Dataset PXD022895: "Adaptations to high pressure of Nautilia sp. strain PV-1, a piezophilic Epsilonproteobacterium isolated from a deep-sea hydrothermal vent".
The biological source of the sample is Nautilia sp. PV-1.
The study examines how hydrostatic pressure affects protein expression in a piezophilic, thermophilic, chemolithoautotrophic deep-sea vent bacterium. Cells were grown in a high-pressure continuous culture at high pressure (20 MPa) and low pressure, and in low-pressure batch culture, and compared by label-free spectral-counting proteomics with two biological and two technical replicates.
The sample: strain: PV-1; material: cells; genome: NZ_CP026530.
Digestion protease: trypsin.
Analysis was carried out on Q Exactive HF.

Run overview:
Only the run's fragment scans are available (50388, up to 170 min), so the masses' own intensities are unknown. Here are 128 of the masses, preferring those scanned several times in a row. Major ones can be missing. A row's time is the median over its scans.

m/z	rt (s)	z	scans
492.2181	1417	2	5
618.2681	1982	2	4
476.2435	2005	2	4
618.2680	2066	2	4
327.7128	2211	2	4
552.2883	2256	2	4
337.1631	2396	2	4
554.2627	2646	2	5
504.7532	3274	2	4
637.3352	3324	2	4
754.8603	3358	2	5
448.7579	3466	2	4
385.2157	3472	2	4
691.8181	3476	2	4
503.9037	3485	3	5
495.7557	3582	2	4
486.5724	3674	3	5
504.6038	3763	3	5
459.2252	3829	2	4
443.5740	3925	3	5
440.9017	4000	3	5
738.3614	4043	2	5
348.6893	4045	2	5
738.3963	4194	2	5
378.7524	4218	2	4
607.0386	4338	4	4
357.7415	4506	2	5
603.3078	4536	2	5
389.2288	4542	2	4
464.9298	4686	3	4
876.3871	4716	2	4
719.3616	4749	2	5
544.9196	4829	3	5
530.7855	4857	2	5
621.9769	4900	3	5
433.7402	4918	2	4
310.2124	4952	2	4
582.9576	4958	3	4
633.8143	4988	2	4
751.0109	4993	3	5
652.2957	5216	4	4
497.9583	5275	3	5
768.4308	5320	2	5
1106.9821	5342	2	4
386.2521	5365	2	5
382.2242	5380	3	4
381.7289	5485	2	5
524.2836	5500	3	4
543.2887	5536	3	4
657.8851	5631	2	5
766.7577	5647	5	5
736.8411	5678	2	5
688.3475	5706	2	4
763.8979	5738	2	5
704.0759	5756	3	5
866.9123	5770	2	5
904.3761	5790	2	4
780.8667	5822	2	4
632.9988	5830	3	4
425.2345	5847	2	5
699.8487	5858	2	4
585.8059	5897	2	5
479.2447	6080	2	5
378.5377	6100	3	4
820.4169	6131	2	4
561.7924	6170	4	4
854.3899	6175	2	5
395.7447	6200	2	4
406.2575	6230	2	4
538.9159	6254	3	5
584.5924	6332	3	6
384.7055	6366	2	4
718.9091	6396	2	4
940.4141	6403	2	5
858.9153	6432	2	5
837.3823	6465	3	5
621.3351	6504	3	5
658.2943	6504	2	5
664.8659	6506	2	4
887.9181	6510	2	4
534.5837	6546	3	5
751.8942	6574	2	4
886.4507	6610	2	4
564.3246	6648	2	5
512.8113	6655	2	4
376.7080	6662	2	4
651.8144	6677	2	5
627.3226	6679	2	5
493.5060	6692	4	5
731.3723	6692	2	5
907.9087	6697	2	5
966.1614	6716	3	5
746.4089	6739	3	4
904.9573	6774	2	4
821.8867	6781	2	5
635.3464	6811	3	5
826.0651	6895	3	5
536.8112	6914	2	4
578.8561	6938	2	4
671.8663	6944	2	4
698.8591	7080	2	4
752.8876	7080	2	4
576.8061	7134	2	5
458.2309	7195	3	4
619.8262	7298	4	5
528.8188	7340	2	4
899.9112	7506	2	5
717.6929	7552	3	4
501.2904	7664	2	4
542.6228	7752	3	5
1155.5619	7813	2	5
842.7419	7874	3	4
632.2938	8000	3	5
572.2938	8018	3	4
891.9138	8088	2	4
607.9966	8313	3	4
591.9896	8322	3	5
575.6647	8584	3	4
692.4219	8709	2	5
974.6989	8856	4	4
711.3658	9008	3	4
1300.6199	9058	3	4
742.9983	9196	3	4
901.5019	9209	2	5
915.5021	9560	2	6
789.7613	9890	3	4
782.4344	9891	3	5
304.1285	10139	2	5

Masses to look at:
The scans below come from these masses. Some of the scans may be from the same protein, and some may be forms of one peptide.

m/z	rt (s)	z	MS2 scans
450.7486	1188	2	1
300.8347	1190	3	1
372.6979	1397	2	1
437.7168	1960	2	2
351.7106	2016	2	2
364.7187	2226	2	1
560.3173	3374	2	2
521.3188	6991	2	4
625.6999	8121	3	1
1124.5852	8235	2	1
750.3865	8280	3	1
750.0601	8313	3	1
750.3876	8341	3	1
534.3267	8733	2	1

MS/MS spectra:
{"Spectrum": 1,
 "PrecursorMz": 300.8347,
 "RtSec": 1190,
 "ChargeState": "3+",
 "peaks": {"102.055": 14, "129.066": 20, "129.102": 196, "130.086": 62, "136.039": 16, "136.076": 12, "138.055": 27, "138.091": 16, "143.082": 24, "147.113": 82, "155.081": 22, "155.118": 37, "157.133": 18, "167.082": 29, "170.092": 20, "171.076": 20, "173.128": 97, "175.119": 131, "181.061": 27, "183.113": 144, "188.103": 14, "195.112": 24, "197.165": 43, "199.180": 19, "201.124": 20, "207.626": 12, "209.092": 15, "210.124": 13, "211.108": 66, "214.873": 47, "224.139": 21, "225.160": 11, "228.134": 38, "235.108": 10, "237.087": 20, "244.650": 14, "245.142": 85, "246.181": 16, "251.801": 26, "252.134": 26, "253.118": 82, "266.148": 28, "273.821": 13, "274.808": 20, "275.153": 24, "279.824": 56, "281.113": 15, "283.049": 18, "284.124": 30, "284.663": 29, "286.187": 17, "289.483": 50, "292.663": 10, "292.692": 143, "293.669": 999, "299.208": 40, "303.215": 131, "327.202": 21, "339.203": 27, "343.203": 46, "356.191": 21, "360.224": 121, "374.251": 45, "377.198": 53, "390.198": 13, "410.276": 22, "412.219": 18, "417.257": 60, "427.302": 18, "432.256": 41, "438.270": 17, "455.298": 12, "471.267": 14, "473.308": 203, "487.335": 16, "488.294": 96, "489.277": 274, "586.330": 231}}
Matched peaks:
- imm. E, 102.055
- internal PG, 155.081
- internal TV-CO, 173.128
- y1, 175.119
- internal TV-H2O, 183.113
- a2, 188.103
- internal TV, 201.124
- y3-H2O++, 207.626
- y4++, 245.142
- internal PGE, 284.124
- y5-H2O++, 284.663
- y2-NH3, 286.187
- y5++, 293.669
- y2, 303.215
- y6++, 343.203
- b4, 412.219
- y3, 432.256
- y4-H2O, 471.267
- y4, 489.277
- y5, 586.330
Best candidate: NTVPGEKR (confidence 99%)
Protein: Serine hydroxymethyltransferase (glyA, B9L9J3, Nautilia profundicola)

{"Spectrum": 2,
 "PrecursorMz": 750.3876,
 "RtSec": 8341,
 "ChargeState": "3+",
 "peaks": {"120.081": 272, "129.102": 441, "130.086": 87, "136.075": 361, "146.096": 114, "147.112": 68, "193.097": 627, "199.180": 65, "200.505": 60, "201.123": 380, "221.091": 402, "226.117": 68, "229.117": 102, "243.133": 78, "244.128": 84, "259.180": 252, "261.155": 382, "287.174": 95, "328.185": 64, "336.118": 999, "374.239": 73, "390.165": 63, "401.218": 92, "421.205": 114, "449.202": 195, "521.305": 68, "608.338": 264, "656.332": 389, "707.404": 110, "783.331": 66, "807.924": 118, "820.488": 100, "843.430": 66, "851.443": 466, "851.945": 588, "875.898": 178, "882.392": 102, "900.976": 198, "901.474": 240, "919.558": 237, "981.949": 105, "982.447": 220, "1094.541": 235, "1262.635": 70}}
Matched peaks:
- imm. F, 120.081
- y1-H2O, 129.102
- y1-NH3, 130.086
- imm. Y, 136.075
- y1, 147.112
- a2, 193.097
- internal DI-CO, 201.123
- b2, 221.091
- internal DI, 229.117
- y2-NH3, 244.128
- y2, 261.155
- internal DIV, 328.185
- b3, 336.118
- y3, 374.239
- a4, 421.205
- b4, 449.202
- y4, 521.305
- y5, 608.338
- y6, 707.404
- y15++, 807.924
- y7, 820.488
- y16++, 851.443
- y16++ M+1, 851.945
- y17++, 900.976
- y17++ M+1, 901.474
- y8, 919.558
Best candidate: GYDIVSGGTDN[Deamidated]HLVLVSFLNK (confidence 90%)
Protein: Serine hydroxymethyltransferase (glyA, B9L9J3, Nautilia profundicola)

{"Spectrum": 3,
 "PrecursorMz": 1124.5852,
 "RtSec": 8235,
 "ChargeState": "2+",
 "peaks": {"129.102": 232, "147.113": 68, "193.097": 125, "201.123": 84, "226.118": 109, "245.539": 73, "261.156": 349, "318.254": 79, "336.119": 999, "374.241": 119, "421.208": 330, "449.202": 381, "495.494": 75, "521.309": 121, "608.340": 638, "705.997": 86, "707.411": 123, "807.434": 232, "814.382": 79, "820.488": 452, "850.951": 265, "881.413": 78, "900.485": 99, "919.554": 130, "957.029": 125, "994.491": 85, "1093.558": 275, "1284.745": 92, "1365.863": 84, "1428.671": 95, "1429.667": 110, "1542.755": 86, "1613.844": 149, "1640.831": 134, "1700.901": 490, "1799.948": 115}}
Against scan 2, this peptide measures about 0.99 Da lighter. The peaks in common include that scan's y1, y2, y3, y4, y5, y6, y7 and y8. Shifted by that mass, divided by the ion's charge: scan 2's y15++ to 807.434, y16++ to 850.951, y17++ to 900.485.
Matched peaks:
- y1-H2O, 129.102
- y1, 147.113
- a2, 193.097
- y2, 261.156
- b3, 336.119
- y3, 374.241
- a4, 421.208
- b4, 449.202
- y4, 521.309
- y5, 608.340
- y6, 707.411
- y15++, 807.434
- y7, 820.488
- y16++, 850.951
- y17++, 900.485
- y8, 919.554
- y18++, 957.029
- b14, 1428.671
- b14 M+1, 1429.667
- y15, 1613.844
- b16, 1640.831
- y16, 1700.901
- y17, 1799.948
Best candidate: GYDIVSGGTDNHLVLVSFLNK (confidence 99%)
Protein: Serine hydroxymethyltransferase (glyA, B9L9J3, Nautilia profundicola)

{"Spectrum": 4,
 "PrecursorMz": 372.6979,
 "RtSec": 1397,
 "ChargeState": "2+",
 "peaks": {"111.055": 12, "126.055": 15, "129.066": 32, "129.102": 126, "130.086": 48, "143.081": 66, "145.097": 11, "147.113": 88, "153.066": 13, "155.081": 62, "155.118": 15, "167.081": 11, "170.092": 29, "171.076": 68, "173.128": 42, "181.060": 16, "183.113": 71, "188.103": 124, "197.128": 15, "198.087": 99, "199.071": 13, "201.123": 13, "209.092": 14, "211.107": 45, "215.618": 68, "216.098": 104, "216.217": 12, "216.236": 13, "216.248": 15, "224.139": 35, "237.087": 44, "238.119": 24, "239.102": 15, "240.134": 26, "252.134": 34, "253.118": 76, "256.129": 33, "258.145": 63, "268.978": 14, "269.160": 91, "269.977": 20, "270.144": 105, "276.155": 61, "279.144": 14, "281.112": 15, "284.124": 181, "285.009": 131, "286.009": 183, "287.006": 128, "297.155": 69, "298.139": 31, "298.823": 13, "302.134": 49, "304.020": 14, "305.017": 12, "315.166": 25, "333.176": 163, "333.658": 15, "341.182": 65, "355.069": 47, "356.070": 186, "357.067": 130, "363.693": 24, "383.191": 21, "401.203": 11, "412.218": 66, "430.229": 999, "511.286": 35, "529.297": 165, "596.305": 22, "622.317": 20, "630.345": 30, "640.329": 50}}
Compared with scan 1, this peptide measures about 156.10 Da lighter. Recurring here: that scan's b4. Moved by the same mass, divided by the ion's charge: scan 1's y2 to 147.113 (y1 here), y3 to 276.155 (y2 here), y4 to 333.176 (y3 here), y5 to 430.229 (y4 here), y5++ to 215.618 (y4++ here).
Matched peaks:
- y1-H2O, 129.102
- y1-NH3, 130.086
- y1, 147.113
- internal PG, 155.081
- internal TV-CO, 173.128
- internal TV-H2O, 183.113
- a2, 188.103
- internal VP, 197.128
- b2-H2O, 198.087
- b2-NH3, 199.071
- internal TV, 201.123
- y4++, 215.618
- b2, 216.098
- y2-H2O, 258.145
- y2, 276.155
- internal PGE, 284.124
- b3-H2O, 297.155
- b3-NH3, 298.139
- b3, 315.166
- y3, 333.176
- p-H2O++, 363.693
- internal VPGE, 383.191
- b4, 412.218
- y4, 430.229
- y5-H2O, 511.286
- y5, 529.297
- y6, 630.345
Best candidate: NTVPGEK (confidence 99%)
Protein: Serine hydroxymethyltransferase (glyA, B9L9J3, Nautilia profundicola)

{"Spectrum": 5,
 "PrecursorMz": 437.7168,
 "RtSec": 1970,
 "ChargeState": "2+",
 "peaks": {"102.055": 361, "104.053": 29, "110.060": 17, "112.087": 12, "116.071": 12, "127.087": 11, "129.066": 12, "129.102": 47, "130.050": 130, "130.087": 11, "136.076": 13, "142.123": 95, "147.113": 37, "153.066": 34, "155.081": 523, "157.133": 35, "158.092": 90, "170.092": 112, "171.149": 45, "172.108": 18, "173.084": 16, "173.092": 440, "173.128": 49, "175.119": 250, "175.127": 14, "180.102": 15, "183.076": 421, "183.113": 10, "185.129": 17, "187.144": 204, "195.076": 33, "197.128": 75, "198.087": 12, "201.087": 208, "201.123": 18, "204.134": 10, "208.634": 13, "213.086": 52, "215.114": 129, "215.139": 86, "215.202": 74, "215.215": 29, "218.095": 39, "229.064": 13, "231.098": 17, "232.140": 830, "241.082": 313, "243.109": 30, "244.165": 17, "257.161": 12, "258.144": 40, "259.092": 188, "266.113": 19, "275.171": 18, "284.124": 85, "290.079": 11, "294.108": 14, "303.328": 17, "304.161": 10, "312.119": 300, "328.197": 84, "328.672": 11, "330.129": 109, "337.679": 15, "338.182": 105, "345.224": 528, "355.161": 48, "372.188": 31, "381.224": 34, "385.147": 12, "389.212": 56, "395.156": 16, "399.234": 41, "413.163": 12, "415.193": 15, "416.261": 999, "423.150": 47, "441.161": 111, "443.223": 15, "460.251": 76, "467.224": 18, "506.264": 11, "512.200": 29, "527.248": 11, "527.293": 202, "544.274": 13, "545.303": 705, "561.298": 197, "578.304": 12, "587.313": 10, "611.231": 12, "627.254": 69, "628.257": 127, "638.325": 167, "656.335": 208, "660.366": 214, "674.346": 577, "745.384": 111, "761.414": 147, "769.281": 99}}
Matched peaks:
- a1, 102.055
- imm. R-NH3, 112.087
- internal AL-CO, 157.133
- y1-NH3, 158.092
- a2, 173.092
- y1, 175.119
- b2-H2O, 183.076
- internal AL, 185.129
- b2, 201.087
- y4++, 208.634
- y2-NH3, 215.114
- internal EE-CO, 231.098
- y2, 232.140
- internal EE-H2O, 241.082
- internal EE, 259.092
- b3-H2O, 312.119
- y3-NH3, 328.197
- y6-H2O++, 328.672
- b3, 330.129
- y6++, 337.679
- y3, 345.224
- y4-NH3, 399.234
- y4, 416.261
- b4-H2O, 441.161
- b5-H2O, 512.200
- y5-H2O, 527.293
- y5, 545.303
- y6-H2O, 656.335
- y6, 674.346
- y7, 745.384
Best candidate: EAEEALGR (confidence 99%)
Protein: Serine hydroxymethyltransferase (glyA, B9L9J3, Nautilia profundicola)

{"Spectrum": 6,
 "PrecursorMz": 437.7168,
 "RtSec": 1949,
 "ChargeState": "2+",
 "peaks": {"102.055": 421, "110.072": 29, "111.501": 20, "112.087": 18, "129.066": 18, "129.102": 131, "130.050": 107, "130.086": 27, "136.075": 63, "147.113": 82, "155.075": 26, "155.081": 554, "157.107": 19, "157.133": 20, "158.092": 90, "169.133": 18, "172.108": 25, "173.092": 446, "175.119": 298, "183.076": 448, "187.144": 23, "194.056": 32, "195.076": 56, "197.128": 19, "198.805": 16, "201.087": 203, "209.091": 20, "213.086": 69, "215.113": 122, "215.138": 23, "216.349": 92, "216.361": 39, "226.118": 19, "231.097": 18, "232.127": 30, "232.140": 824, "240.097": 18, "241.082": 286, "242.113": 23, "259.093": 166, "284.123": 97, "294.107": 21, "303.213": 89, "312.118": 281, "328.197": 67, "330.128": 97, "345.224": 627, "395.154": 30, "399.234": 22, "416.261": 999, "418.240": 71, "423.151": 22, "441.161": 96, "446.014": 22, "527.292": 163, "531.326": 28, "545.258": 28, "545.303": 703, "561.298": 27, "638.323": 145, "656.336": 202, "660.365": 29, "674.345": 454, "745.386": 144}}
Same precursor as scan 5 and at about the same time. Shared peaks include that scan's b3, y1, y2, y3, y4, y5, y6 and y7.
Matched peaks:
- a1, 102.055
- imm. R-NH3, 112.087
- y1-H2O, 157.107
- y1-NH3, 158.092
- a2, 173.092
- y1, 175.119
- b2-H2O, 183.076
- b2, 201.087
- y2-NH3, 215.113
- internal EE-CO, 231.097
- y2, 232.140
- internal EE-H2O, 241.082
- internal EE, 259.093
- b3-H2O, 312.118
- y3-NH3, 328.197
- b3, 330.128
- y3, 345.224
- y4-NH3, 399.234
- y4, 416.261
- b4-H2O, 441.161
- y5-H2O, 527.292
- y5, 545.303
- y6-H2O, 656.336
- y6, 674.345
- y7, 745.386
Best candidate: EAEEALGR (confidence 99%)
Protein: Serine hydroxymethyltransferase (glyA, B9L9J3, Nautilia profundicola)

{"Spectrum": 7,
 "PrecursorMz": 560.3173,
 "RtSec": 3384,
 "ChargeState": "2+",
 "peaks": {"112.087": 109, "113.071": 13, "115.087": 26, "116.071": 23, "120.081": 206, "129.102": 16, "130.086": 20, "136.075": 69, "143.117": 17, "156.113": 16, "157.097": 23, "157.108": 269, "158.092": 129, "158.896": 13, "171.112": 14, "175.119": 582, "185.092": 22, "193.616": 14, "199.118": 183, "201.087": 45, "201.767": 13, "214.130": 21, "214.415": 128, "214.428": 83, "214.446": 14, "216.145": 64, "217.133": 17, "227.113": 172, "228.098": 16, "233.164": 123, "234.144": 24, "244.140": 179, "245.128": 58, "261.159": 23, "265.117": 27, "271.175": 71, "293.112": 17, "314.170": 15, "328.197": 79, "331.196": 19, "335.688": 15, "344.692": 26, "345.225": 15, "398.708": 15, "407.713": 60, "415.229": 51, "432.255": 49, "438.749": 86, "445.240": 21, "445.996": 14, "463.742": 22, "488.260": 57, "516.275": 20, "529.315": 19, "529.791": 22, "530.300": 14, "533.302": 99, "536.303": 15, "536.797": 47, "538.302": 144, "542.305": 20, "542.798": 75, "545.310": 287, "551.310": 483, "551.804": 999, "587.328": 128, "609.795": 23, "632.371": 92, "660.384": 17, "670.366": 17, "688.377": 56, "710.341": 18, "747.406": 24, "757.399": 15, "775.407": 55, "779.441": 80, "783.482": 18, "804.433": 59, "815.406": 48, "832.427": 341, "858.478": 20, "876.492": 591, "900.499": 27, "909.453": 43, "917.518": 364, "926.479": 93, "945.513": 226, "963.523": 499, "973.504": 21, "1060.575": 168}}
Matched peaks:
- imm. R-NH3, 112.087
- imm. F, 120.081
- internal GI-CO, 143.117
- internal SP-CO, 157.097
- y1-H2O, 157.108
- y1-NH3, 158.092
- internal GI, 171.112
- y1, 175.119
- internal SP, 185.092
- a2, 216.145
- internal PF-CO, 217.133
- b2-NH3, 227.113
- b2, 244.140
- internal PF, 245.128
- y2-NH3, 271.175
- y3-NH3, 328.197
- b6-H2O++, 335.688
- b6++, 344.692
- y3, 345.225
- b8-H2O++, 407.713
- y4-NH3, 415.229
- y4, 432.255
- y8++, 438.749
- internal PFVT, 445.240
- b4, 488.260
- y5-NH3, 516.275
- y5, 533.302
- p-H2O++, 551.310
- p-NH3++, 551.804
- b5, 587.328
- y6, 632.371
- a6, 660.384
- b6-H2O, 670.366
- b6, 688.377
- b7-H2O, 757.399
- b7, 775.407
- y7, 779.441
- a8, 804.433
- b8-NH3, 815.406
- b8, 832.427
- y8-H2O, 858.478
- y8, 876.492
- a9, 917.518
- b9, 945.513
- y9, 963.523
Best candidate: RSPFVTSGIR (confidence 99%)
Protein: Serine hydroxymethyltransferase (glyA, B9L9J3, Nautilia profundicola)

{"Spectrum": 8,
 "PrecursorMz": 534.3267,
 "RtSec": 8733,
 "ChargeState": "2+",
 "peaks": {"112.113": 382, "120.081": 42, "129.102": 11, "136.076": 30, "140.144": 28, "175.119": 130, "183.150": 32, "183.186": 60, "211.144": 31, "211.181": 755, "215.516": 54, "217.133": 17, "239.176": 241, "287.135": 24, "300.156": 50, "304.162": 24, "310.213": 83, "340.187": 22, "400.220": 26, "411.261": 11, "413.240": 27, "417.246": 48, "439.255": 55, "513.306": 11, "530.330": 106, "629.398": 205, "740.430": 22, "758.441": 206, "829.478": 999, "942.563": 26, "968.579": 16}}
Matched peaks:
- y1, 175.119
- a2, 211.181
- b2, 239.176
- y2-NH3, 287.135
- internal AEV, 300.156
- y2, 304.162
- b3, 310.213
- y3-NH3, 400.220
- a4, 411.261
- internal LAEV, 413.240
- y3, 417.246
- b4, 439.255
- y4-NH3, 513.306
- y4, 530.330
- y5, 629.398
- y6-H2O, 740.430
- y6, 758.441
- y7, 829.478
- y8, 942.563
Best candidate: [Delta:H(2)C(2)]-VLAEVLLER (confidence 90%)
Protein: Serine hydroxymethyltransferase (glyA, B9L9J3, Nautilia profundicola)

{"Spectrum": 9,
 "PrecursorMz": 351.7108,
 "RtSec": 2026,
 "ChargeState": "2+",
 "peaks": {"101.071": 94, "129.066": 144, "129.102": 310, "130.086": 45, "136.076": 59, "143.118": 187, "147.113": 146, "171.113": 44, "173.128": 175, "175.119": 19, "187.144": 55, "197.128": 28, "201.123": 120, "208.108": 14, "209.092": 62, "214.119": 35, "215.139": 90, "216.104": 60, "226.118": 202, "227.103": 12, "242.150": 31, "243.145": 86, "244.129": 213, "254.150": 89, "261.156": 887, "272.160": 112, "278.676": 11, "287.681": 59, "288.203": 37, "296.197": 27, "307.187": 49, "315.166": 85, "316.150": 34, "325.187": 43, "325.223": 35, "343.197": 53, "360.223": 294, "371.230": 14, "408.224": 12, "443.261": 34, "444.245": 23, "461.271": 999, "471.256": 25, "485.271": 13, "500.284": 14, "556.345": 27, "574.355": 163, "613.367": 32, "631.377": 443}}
Matched peaks:
- a2, 101.071
- b2, 129.066
- y1-H2O, 129.102
- y1-NH3, 130.086
- internal GI-CO, 143.118
- y1, 147.113
- internal GI, 171.113
- internal TV-CO, 173.128
- internal IT-CO, 187.144
- internal IT-H2O, 197.128
- internal TV, 201.123
- internal VN, 214.119
- internal IT, 215.139
- b3, 242.150
- y2-H2O, 243.145
- y2-NH3, 244.129
- internal GIT-H2O, 254.150
- y2, 261.156
- internal GIT, 272.160
- y5-H2O++, 278.676
- y5++, 287.681
- y6-H2O++, 307.187
- internal TVN, 315.166
- b4-H2O, 325.187
- b4, 343.197
- y3, 360.223
- internal GITV, 371.230
- y4-H2O, 443.261
- y4-NH3, 444.245
- y4, 461.271
- y5-H2O, 556.345
- y5, 574.355
- y6-H2O, 613.367
- y6, 631.377
Best candidate: AGITVNK (confidence 99%)
Protein: Serine hydroxymethyltransferase (glyA, B9L9J3, Nautilia profundicola)

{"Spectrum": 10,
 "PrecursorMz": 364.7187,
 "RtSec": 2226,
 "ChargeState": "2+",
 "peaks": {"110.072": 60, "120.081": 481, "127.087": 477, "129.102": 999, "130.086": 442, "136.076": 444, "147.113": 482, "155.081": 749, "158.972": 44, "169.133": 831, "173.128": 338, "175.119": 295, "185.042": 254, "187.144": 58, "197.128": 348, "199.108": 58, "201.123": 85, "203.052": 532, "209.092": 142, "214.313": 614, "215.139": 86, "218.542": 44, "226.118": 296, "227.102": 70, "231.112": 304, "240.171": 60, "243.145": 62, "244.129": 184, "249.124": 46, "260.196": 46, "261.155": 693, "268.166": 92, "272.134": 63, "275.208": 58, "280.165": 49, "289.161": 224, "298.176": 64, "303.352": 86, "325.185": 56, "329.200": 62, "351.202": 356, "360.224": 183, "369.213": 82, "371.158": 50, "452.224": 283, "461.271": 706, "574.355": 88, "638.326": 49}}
Relative to scan 9, the neutral mass is about 26.02 Da heavier. The peaks in common include scan 9's y1, y2, y3, y4 and y5. Moved by the same mass: that scan's b2 to 155.081, b3 to 268.166, b4 to 369.213.
Matched peaks:
- a2, 127.087
- y1-H2O, 129.102
- y1-NH3, 130.086
- y1, 147.113
- b2, 155.081
- a3, 240.171
- y2-H2O, 243.145
- y2-NH3, 244.129
- y2, 261.155
- b3, 268.166
- b4-H2O, 351.202
- y3, 360.224
- b4, 369.213
- y4, 461.271
- y5, 574.355
Best candidate: [Delta:H(2)C(2)]-AGITVNK (confidence 85%); something else (confidence 15%)
Protein: Serine hydroxymethyltransferase (glyA, B9L9J3, Nautilia profundicola)

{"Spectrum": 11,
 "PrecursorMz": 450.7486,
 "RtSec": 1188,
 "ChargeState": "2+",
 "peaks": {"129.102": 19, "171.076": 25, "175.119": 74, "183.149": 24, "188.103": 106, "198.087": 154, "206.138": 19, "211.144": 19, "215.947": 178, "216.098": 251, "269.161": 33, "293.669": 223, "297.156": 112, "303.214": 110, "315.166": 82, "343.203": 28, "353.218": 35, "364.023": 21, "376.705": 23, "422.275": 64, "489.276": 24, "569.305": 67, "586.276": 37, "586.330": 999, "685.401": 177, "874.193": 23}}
Same neutral mass as scan 1, in a different charge state and at about the same time. Shared peaks include scan 1's y1, y2, y4, y5, y5++ and y6++.
Matched peaks:
- y1, 175.119
- a2, 188.103
- b2-H2O, 198.087
- b2, 216.098
- y5++, 293.669
- b3-H2O, 297.156
- y2, 303.214
- b3, 315.166
- y6++, 343.203
- y4, 489.276
- y5-NH3, 569.305
- y5, 586.330
- y6, 685.401
Best candidate: NTVPGEKR (confidence 99%)
Protein: Serine hydroxymethyltransferase (glyA, B9L9J3, Nautilia profundicola)

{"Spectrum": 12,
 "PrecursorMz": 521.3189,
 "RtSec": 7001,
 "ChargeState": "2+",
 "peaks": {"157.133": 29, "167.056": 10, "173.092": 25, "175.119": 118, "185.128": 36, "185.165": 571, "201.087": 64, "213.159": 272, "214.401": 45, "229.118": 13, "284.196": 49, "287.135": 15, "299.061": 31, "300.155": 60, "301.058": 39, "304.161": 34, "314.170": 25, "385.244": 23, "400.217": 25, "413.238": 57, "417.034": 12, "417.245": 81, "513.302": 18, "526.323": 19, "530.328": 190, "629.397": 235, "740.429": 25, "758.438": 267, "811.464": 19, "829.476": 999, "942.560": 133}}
Against scan 8, this peptide measures about 26.02 Da lighter. Shared peaks include that scan's y1, y2, y3, y4, y5, y6, y7 and y8. Shifted by that mass: scan 8's b2 to 213.159, b3 to 284.196, b4 to 413.238.
Matched peaks:
- internal LA-CO, 157.133
- internal AE-CO, 173.092
- y1, 175.119
- internal LA, 185.128
- a2, 185.165
- internal AE, 201.087
- b2, 213.159
- internal EV, 229.118
- b3, 284.196
- y2-NH3, 287.135
- internal AEV, 300.155
- y2, 304.161
- internal LAE, 314.170
- a4, 385.244
- y3-NH3, 400.217
- b4, 413.238
- y3, 417.245
- y4-NH3, 513.302
- y4, 530.328
- y5, 629.397
- y6-H2O, 740.429
- y6, 758.438
- y7-H2O, 811.464
- y7, 829.476
- y8, 942.560
Best candidate: VLAEVLLER (confidence 99%)
Protein: Serine hydroxymethyltransferase (glyA, B9L9J3, Nautilia profundicola)

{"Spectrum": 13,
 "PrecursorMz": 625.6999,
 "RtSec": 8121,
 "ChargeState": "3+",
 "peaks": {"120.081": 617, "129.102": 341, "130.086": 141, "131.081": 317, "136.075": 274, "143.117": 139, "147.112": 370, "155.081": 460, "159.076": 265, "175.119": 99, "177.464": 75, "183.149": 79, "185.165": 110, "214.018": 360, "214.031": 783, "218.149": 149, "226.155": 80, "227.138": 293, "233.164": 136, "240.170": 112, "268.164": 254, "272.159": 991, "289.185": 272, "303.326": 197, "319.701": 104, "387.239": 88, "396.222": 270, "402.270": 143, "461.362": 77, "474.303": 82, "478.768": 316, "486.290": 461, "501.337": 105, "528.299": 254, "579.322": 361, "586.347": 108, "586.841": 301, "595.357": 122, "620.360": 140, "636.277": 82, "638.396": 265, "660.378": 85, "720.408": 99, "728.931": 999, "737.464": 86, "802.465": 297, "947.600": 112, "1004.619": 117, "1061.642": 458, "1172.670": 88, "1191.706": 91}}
Matched peaks:
- imm. F, 120.081
- y1-H2O, 129.102
- y1-NH3, 130.086
- a2, 131.081
- y1, 147.112
- internal PG, 155.081
- b2, 159.076
- y2, 218.149
- internal PGI, 268.164
- b3, 272.159
- y3, 289.185
- y6++, 319.701
- internal PGIQ, 396.222
- y4, 402.270
- y9++, 474.303
- y5, 501.337
- y12-NH3++, 586.841
- y12++, 595.357
- y6, 638.396
- y15++, 728.931
- y7, 737.464
- y16++, 802.465
- y9, 947.600
- y10, 1004.619
- y11, 1061.642
- y12-NH3, 1172.670
Best candidate: SAIFPGIQGGPLVHVIAAK (confidence 99%)
Protein: Serine hydroxymethyltransferase (glyA, B9L9J3, Nautilia profundicola)

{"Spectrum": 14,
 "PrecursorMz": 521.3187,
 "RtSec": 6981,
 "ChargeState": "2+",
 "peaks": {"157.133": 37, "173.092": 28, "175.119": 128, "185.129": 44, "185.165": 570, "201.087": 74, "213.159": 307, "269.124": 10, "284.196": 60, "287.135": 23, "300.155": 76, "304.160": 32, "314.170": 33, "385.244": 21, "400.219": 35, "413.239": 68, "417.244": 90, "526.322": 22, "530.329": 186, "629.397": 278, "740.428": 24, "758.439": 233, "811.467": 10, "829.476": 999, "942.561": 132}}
Same precursor as scan 12 and at about the same time. Shared peaks include scan 12's y1, y2, y3, y4, y5, y6, y7 and y8.
Matched peaks:
- internal LA-CO, 157.133
- internal AE-CO, 173.092
- y1, 175.119
- internal LA, 185.129
- a2, 185.165
- internal AE, 201.087
- b2, 213.159
- b3, 284.196
- y2-NH3, 287.135
- internal AEV, 300.155
- y2, 304.160
- internal LAE, 314.170
- a4, 385.244
- y3-NH3, 400.219
- b4, 413.239
- y3, 417.244
- y4, 530.329
- y5, 629.397
- y6-H2O, 740.428
- y6, 758.439
- y7-H2O, 811.467
- y7, 829.476
- y8, 942.561
Best candidate: VLAEVLLER (confidence 99%)
Protein: Serine hydroxymethyltransferase (glyA, B9L9J3, Nautilia profundicola)

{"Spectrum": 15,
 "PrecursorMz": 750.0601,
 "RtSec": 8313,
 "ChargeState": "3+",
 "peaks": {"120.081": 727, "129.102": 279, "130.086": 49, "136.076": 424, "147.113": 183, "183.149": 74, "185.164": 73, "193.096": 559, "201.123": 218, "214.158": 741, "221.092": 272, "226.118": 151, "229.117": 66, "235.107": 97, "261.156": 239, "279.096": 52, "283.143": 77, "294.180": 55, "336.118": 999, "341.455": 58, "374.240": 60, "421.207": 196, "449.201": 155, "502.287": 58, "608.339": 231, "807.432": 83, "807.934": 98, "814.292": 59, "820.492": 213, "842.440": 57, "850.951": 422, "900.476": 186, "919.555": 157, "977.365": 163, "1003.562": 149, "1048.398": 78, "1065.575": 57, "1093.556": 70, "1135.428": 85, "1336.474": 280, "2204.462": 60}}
The same neutral mass as scan 3, in a different charge state. The peaks in common include scan 3's y2, y3, y5, y7, y8, y15++, y16++ and y17++.
Matched peaks:
- imm. F, 120.081
- y1-H2O, 129.102
- y1-NH3, 130.086
- imm. Y, 136.076
- y1, 147.113
- a2, 193.096
- internal DI-CO, 201.123
- b2, 221.092
- internal DI, 229.117
- internal SF, 235.107
- y2, 261.156
- internal YD, 279.096
- b3, 336.118
- y3, 374.240
- a4, 421.207
- b4, 449.201
- y5, 608.339
- y15++, 807.432
- y15++ M+1, 807.934
- y7, 820.492
- y16-NH3++, 842.440
- y16++, 850.951
- y17++, 900.476
- y8, 919.555
Best candidate: GYDIVSGGTDNHLVLVSFLNK (confidence 99%)
Protein: Serine hydroxymethyltransferase (glyA, B9L9J3, Nautilia profundicola)

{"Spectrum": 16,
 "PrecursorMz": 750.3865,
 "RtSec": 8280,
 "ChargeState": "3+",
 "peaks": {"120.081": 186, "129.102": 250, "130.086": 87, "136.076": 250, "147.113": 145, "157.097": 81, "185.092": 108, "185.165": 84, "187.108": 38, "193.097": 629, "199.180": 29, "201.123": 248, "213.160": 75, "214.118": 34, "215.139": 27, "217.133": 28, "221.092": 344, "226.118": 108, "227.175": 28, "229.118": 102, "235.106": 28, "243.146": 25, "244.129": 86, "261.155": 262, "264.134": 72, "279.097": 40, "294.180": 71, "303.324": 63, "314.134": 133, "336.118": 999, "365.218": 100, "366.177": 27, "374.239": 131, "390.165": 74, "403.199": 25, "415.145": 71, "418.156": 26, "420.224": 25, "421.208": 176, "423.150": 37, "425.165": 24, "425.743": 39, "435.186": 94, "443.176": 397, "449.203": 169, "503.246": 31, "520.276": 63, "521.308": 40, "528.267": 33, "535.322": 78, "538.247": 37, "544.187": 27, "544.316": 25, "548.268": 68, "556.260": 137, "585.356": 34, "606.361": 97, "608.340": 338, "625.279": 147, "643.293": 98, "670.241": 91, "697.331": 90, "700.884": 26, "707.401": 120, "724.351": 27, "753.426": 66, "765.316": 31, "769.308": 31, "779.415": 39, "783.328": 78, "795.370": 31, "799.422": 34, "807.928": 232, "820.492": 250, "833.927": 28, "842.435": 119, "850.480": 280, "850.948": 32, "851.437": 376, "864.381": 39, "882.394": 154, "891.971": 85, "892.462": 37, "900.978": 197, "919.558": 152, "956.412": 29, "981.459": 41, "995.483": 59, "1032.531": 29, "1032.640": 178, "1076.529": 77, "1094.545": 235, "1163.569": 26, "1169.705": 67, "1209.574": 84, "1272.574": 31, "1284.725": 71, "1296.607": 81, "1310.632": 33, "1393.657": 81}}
The same precursor as scan 2. Recurring here: scan 2's y4, y5, y6, y7, y8, y15++, y16++ and y17++.
Matched peaks:
- imm. F, 120.081
- y1-H2O, 129.102
- y1-NH3, 130.086
- imm. Y, 136.076
- y1, 147.113
- internal IV-CO, 185.165
- internal VS, 187.108
- a2, 193.097
- internal DI-CO, 201.123
- internal IV, 213.160
- b2, 221.092
- internal DI, 229.118
- internal SF, 235.106
- y2-H2O, 243.146
- y2-NH3, 244.129
- y2, 261.155
- internal YD, 279.097
- b3, 336.118
- internal N[Deamidated]HL, 366.177
- y3, 374.239
- a4, 421.208
- b4, 449.203
- a5, 520.276
- y4, 521.308
- b5, 548.268
- y10++, 585.356
- y5, 608.340
- y6, 707.401
- y14++, 779.415
- y15++, 807.928
- y7, 820.492
- y16-H2O++, 842.435
- y16++, 851.437
- y17-H2O++, 891.971
- y17-NH3++, 892.462
- y17++, 900.978
- y8, 919.558
- y9, 1032.640
- y10, 1169.705
- y11, 1284.725
Best candidate: GYDIVSGGTDN[Deamidated]HLVLVSFLNK (confidence 98%)
Protein: Serine hydroxymethyltransferase (glyA, B9L9J3, Nautilia profundicola)

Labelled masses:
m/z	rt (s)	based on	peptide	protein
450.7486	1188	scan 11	NTVPGEKR	glyA
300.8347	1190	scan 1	NTVPGEKR	glyA
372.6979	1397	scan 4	NTVPGEK	glyA
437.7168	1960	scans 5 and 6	EAEEALGR	glyA
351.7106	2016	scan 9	AGITVNK	glyA
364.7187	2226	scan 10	[Delta:H(2)C(2)]-AGITVNK	glyA
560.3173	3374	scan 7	RSPFVTSGIR	glyA
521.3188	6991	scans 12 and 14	VLAEVLLER	glyA
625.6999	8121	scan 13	SAIFPGIQGGPLVHVIAAK	glyA
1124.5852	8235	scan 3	GYDIVSGGTDNHLVLVSFLNK	glyA
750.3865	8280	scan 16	GYDIVSGGTDN[Deamidated]HLVLVSFLNK	glyA
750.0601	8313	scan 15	GYDIVSGGTDNHLVLVSFLNK	glyA
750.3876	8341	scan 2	GYDIVSGGTDN[Deamidated]HLVLVSFLNK	glyA
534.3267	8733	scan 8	[Delta:H(2)C(2)]-VLAEVLLER	glyA

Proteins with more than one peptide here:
- Scans 1, 2, 3, 4, 5, 6, 7, 8, 9, 10, 11, 12, 13, 14, 15 and 16: 8 peptides of Serine hydroxymethyltransferase (glyA, B9L9J3, Nautilia profundicola). These scans cover residues 248-266, 291-320 and 326-357 of its 415 residues.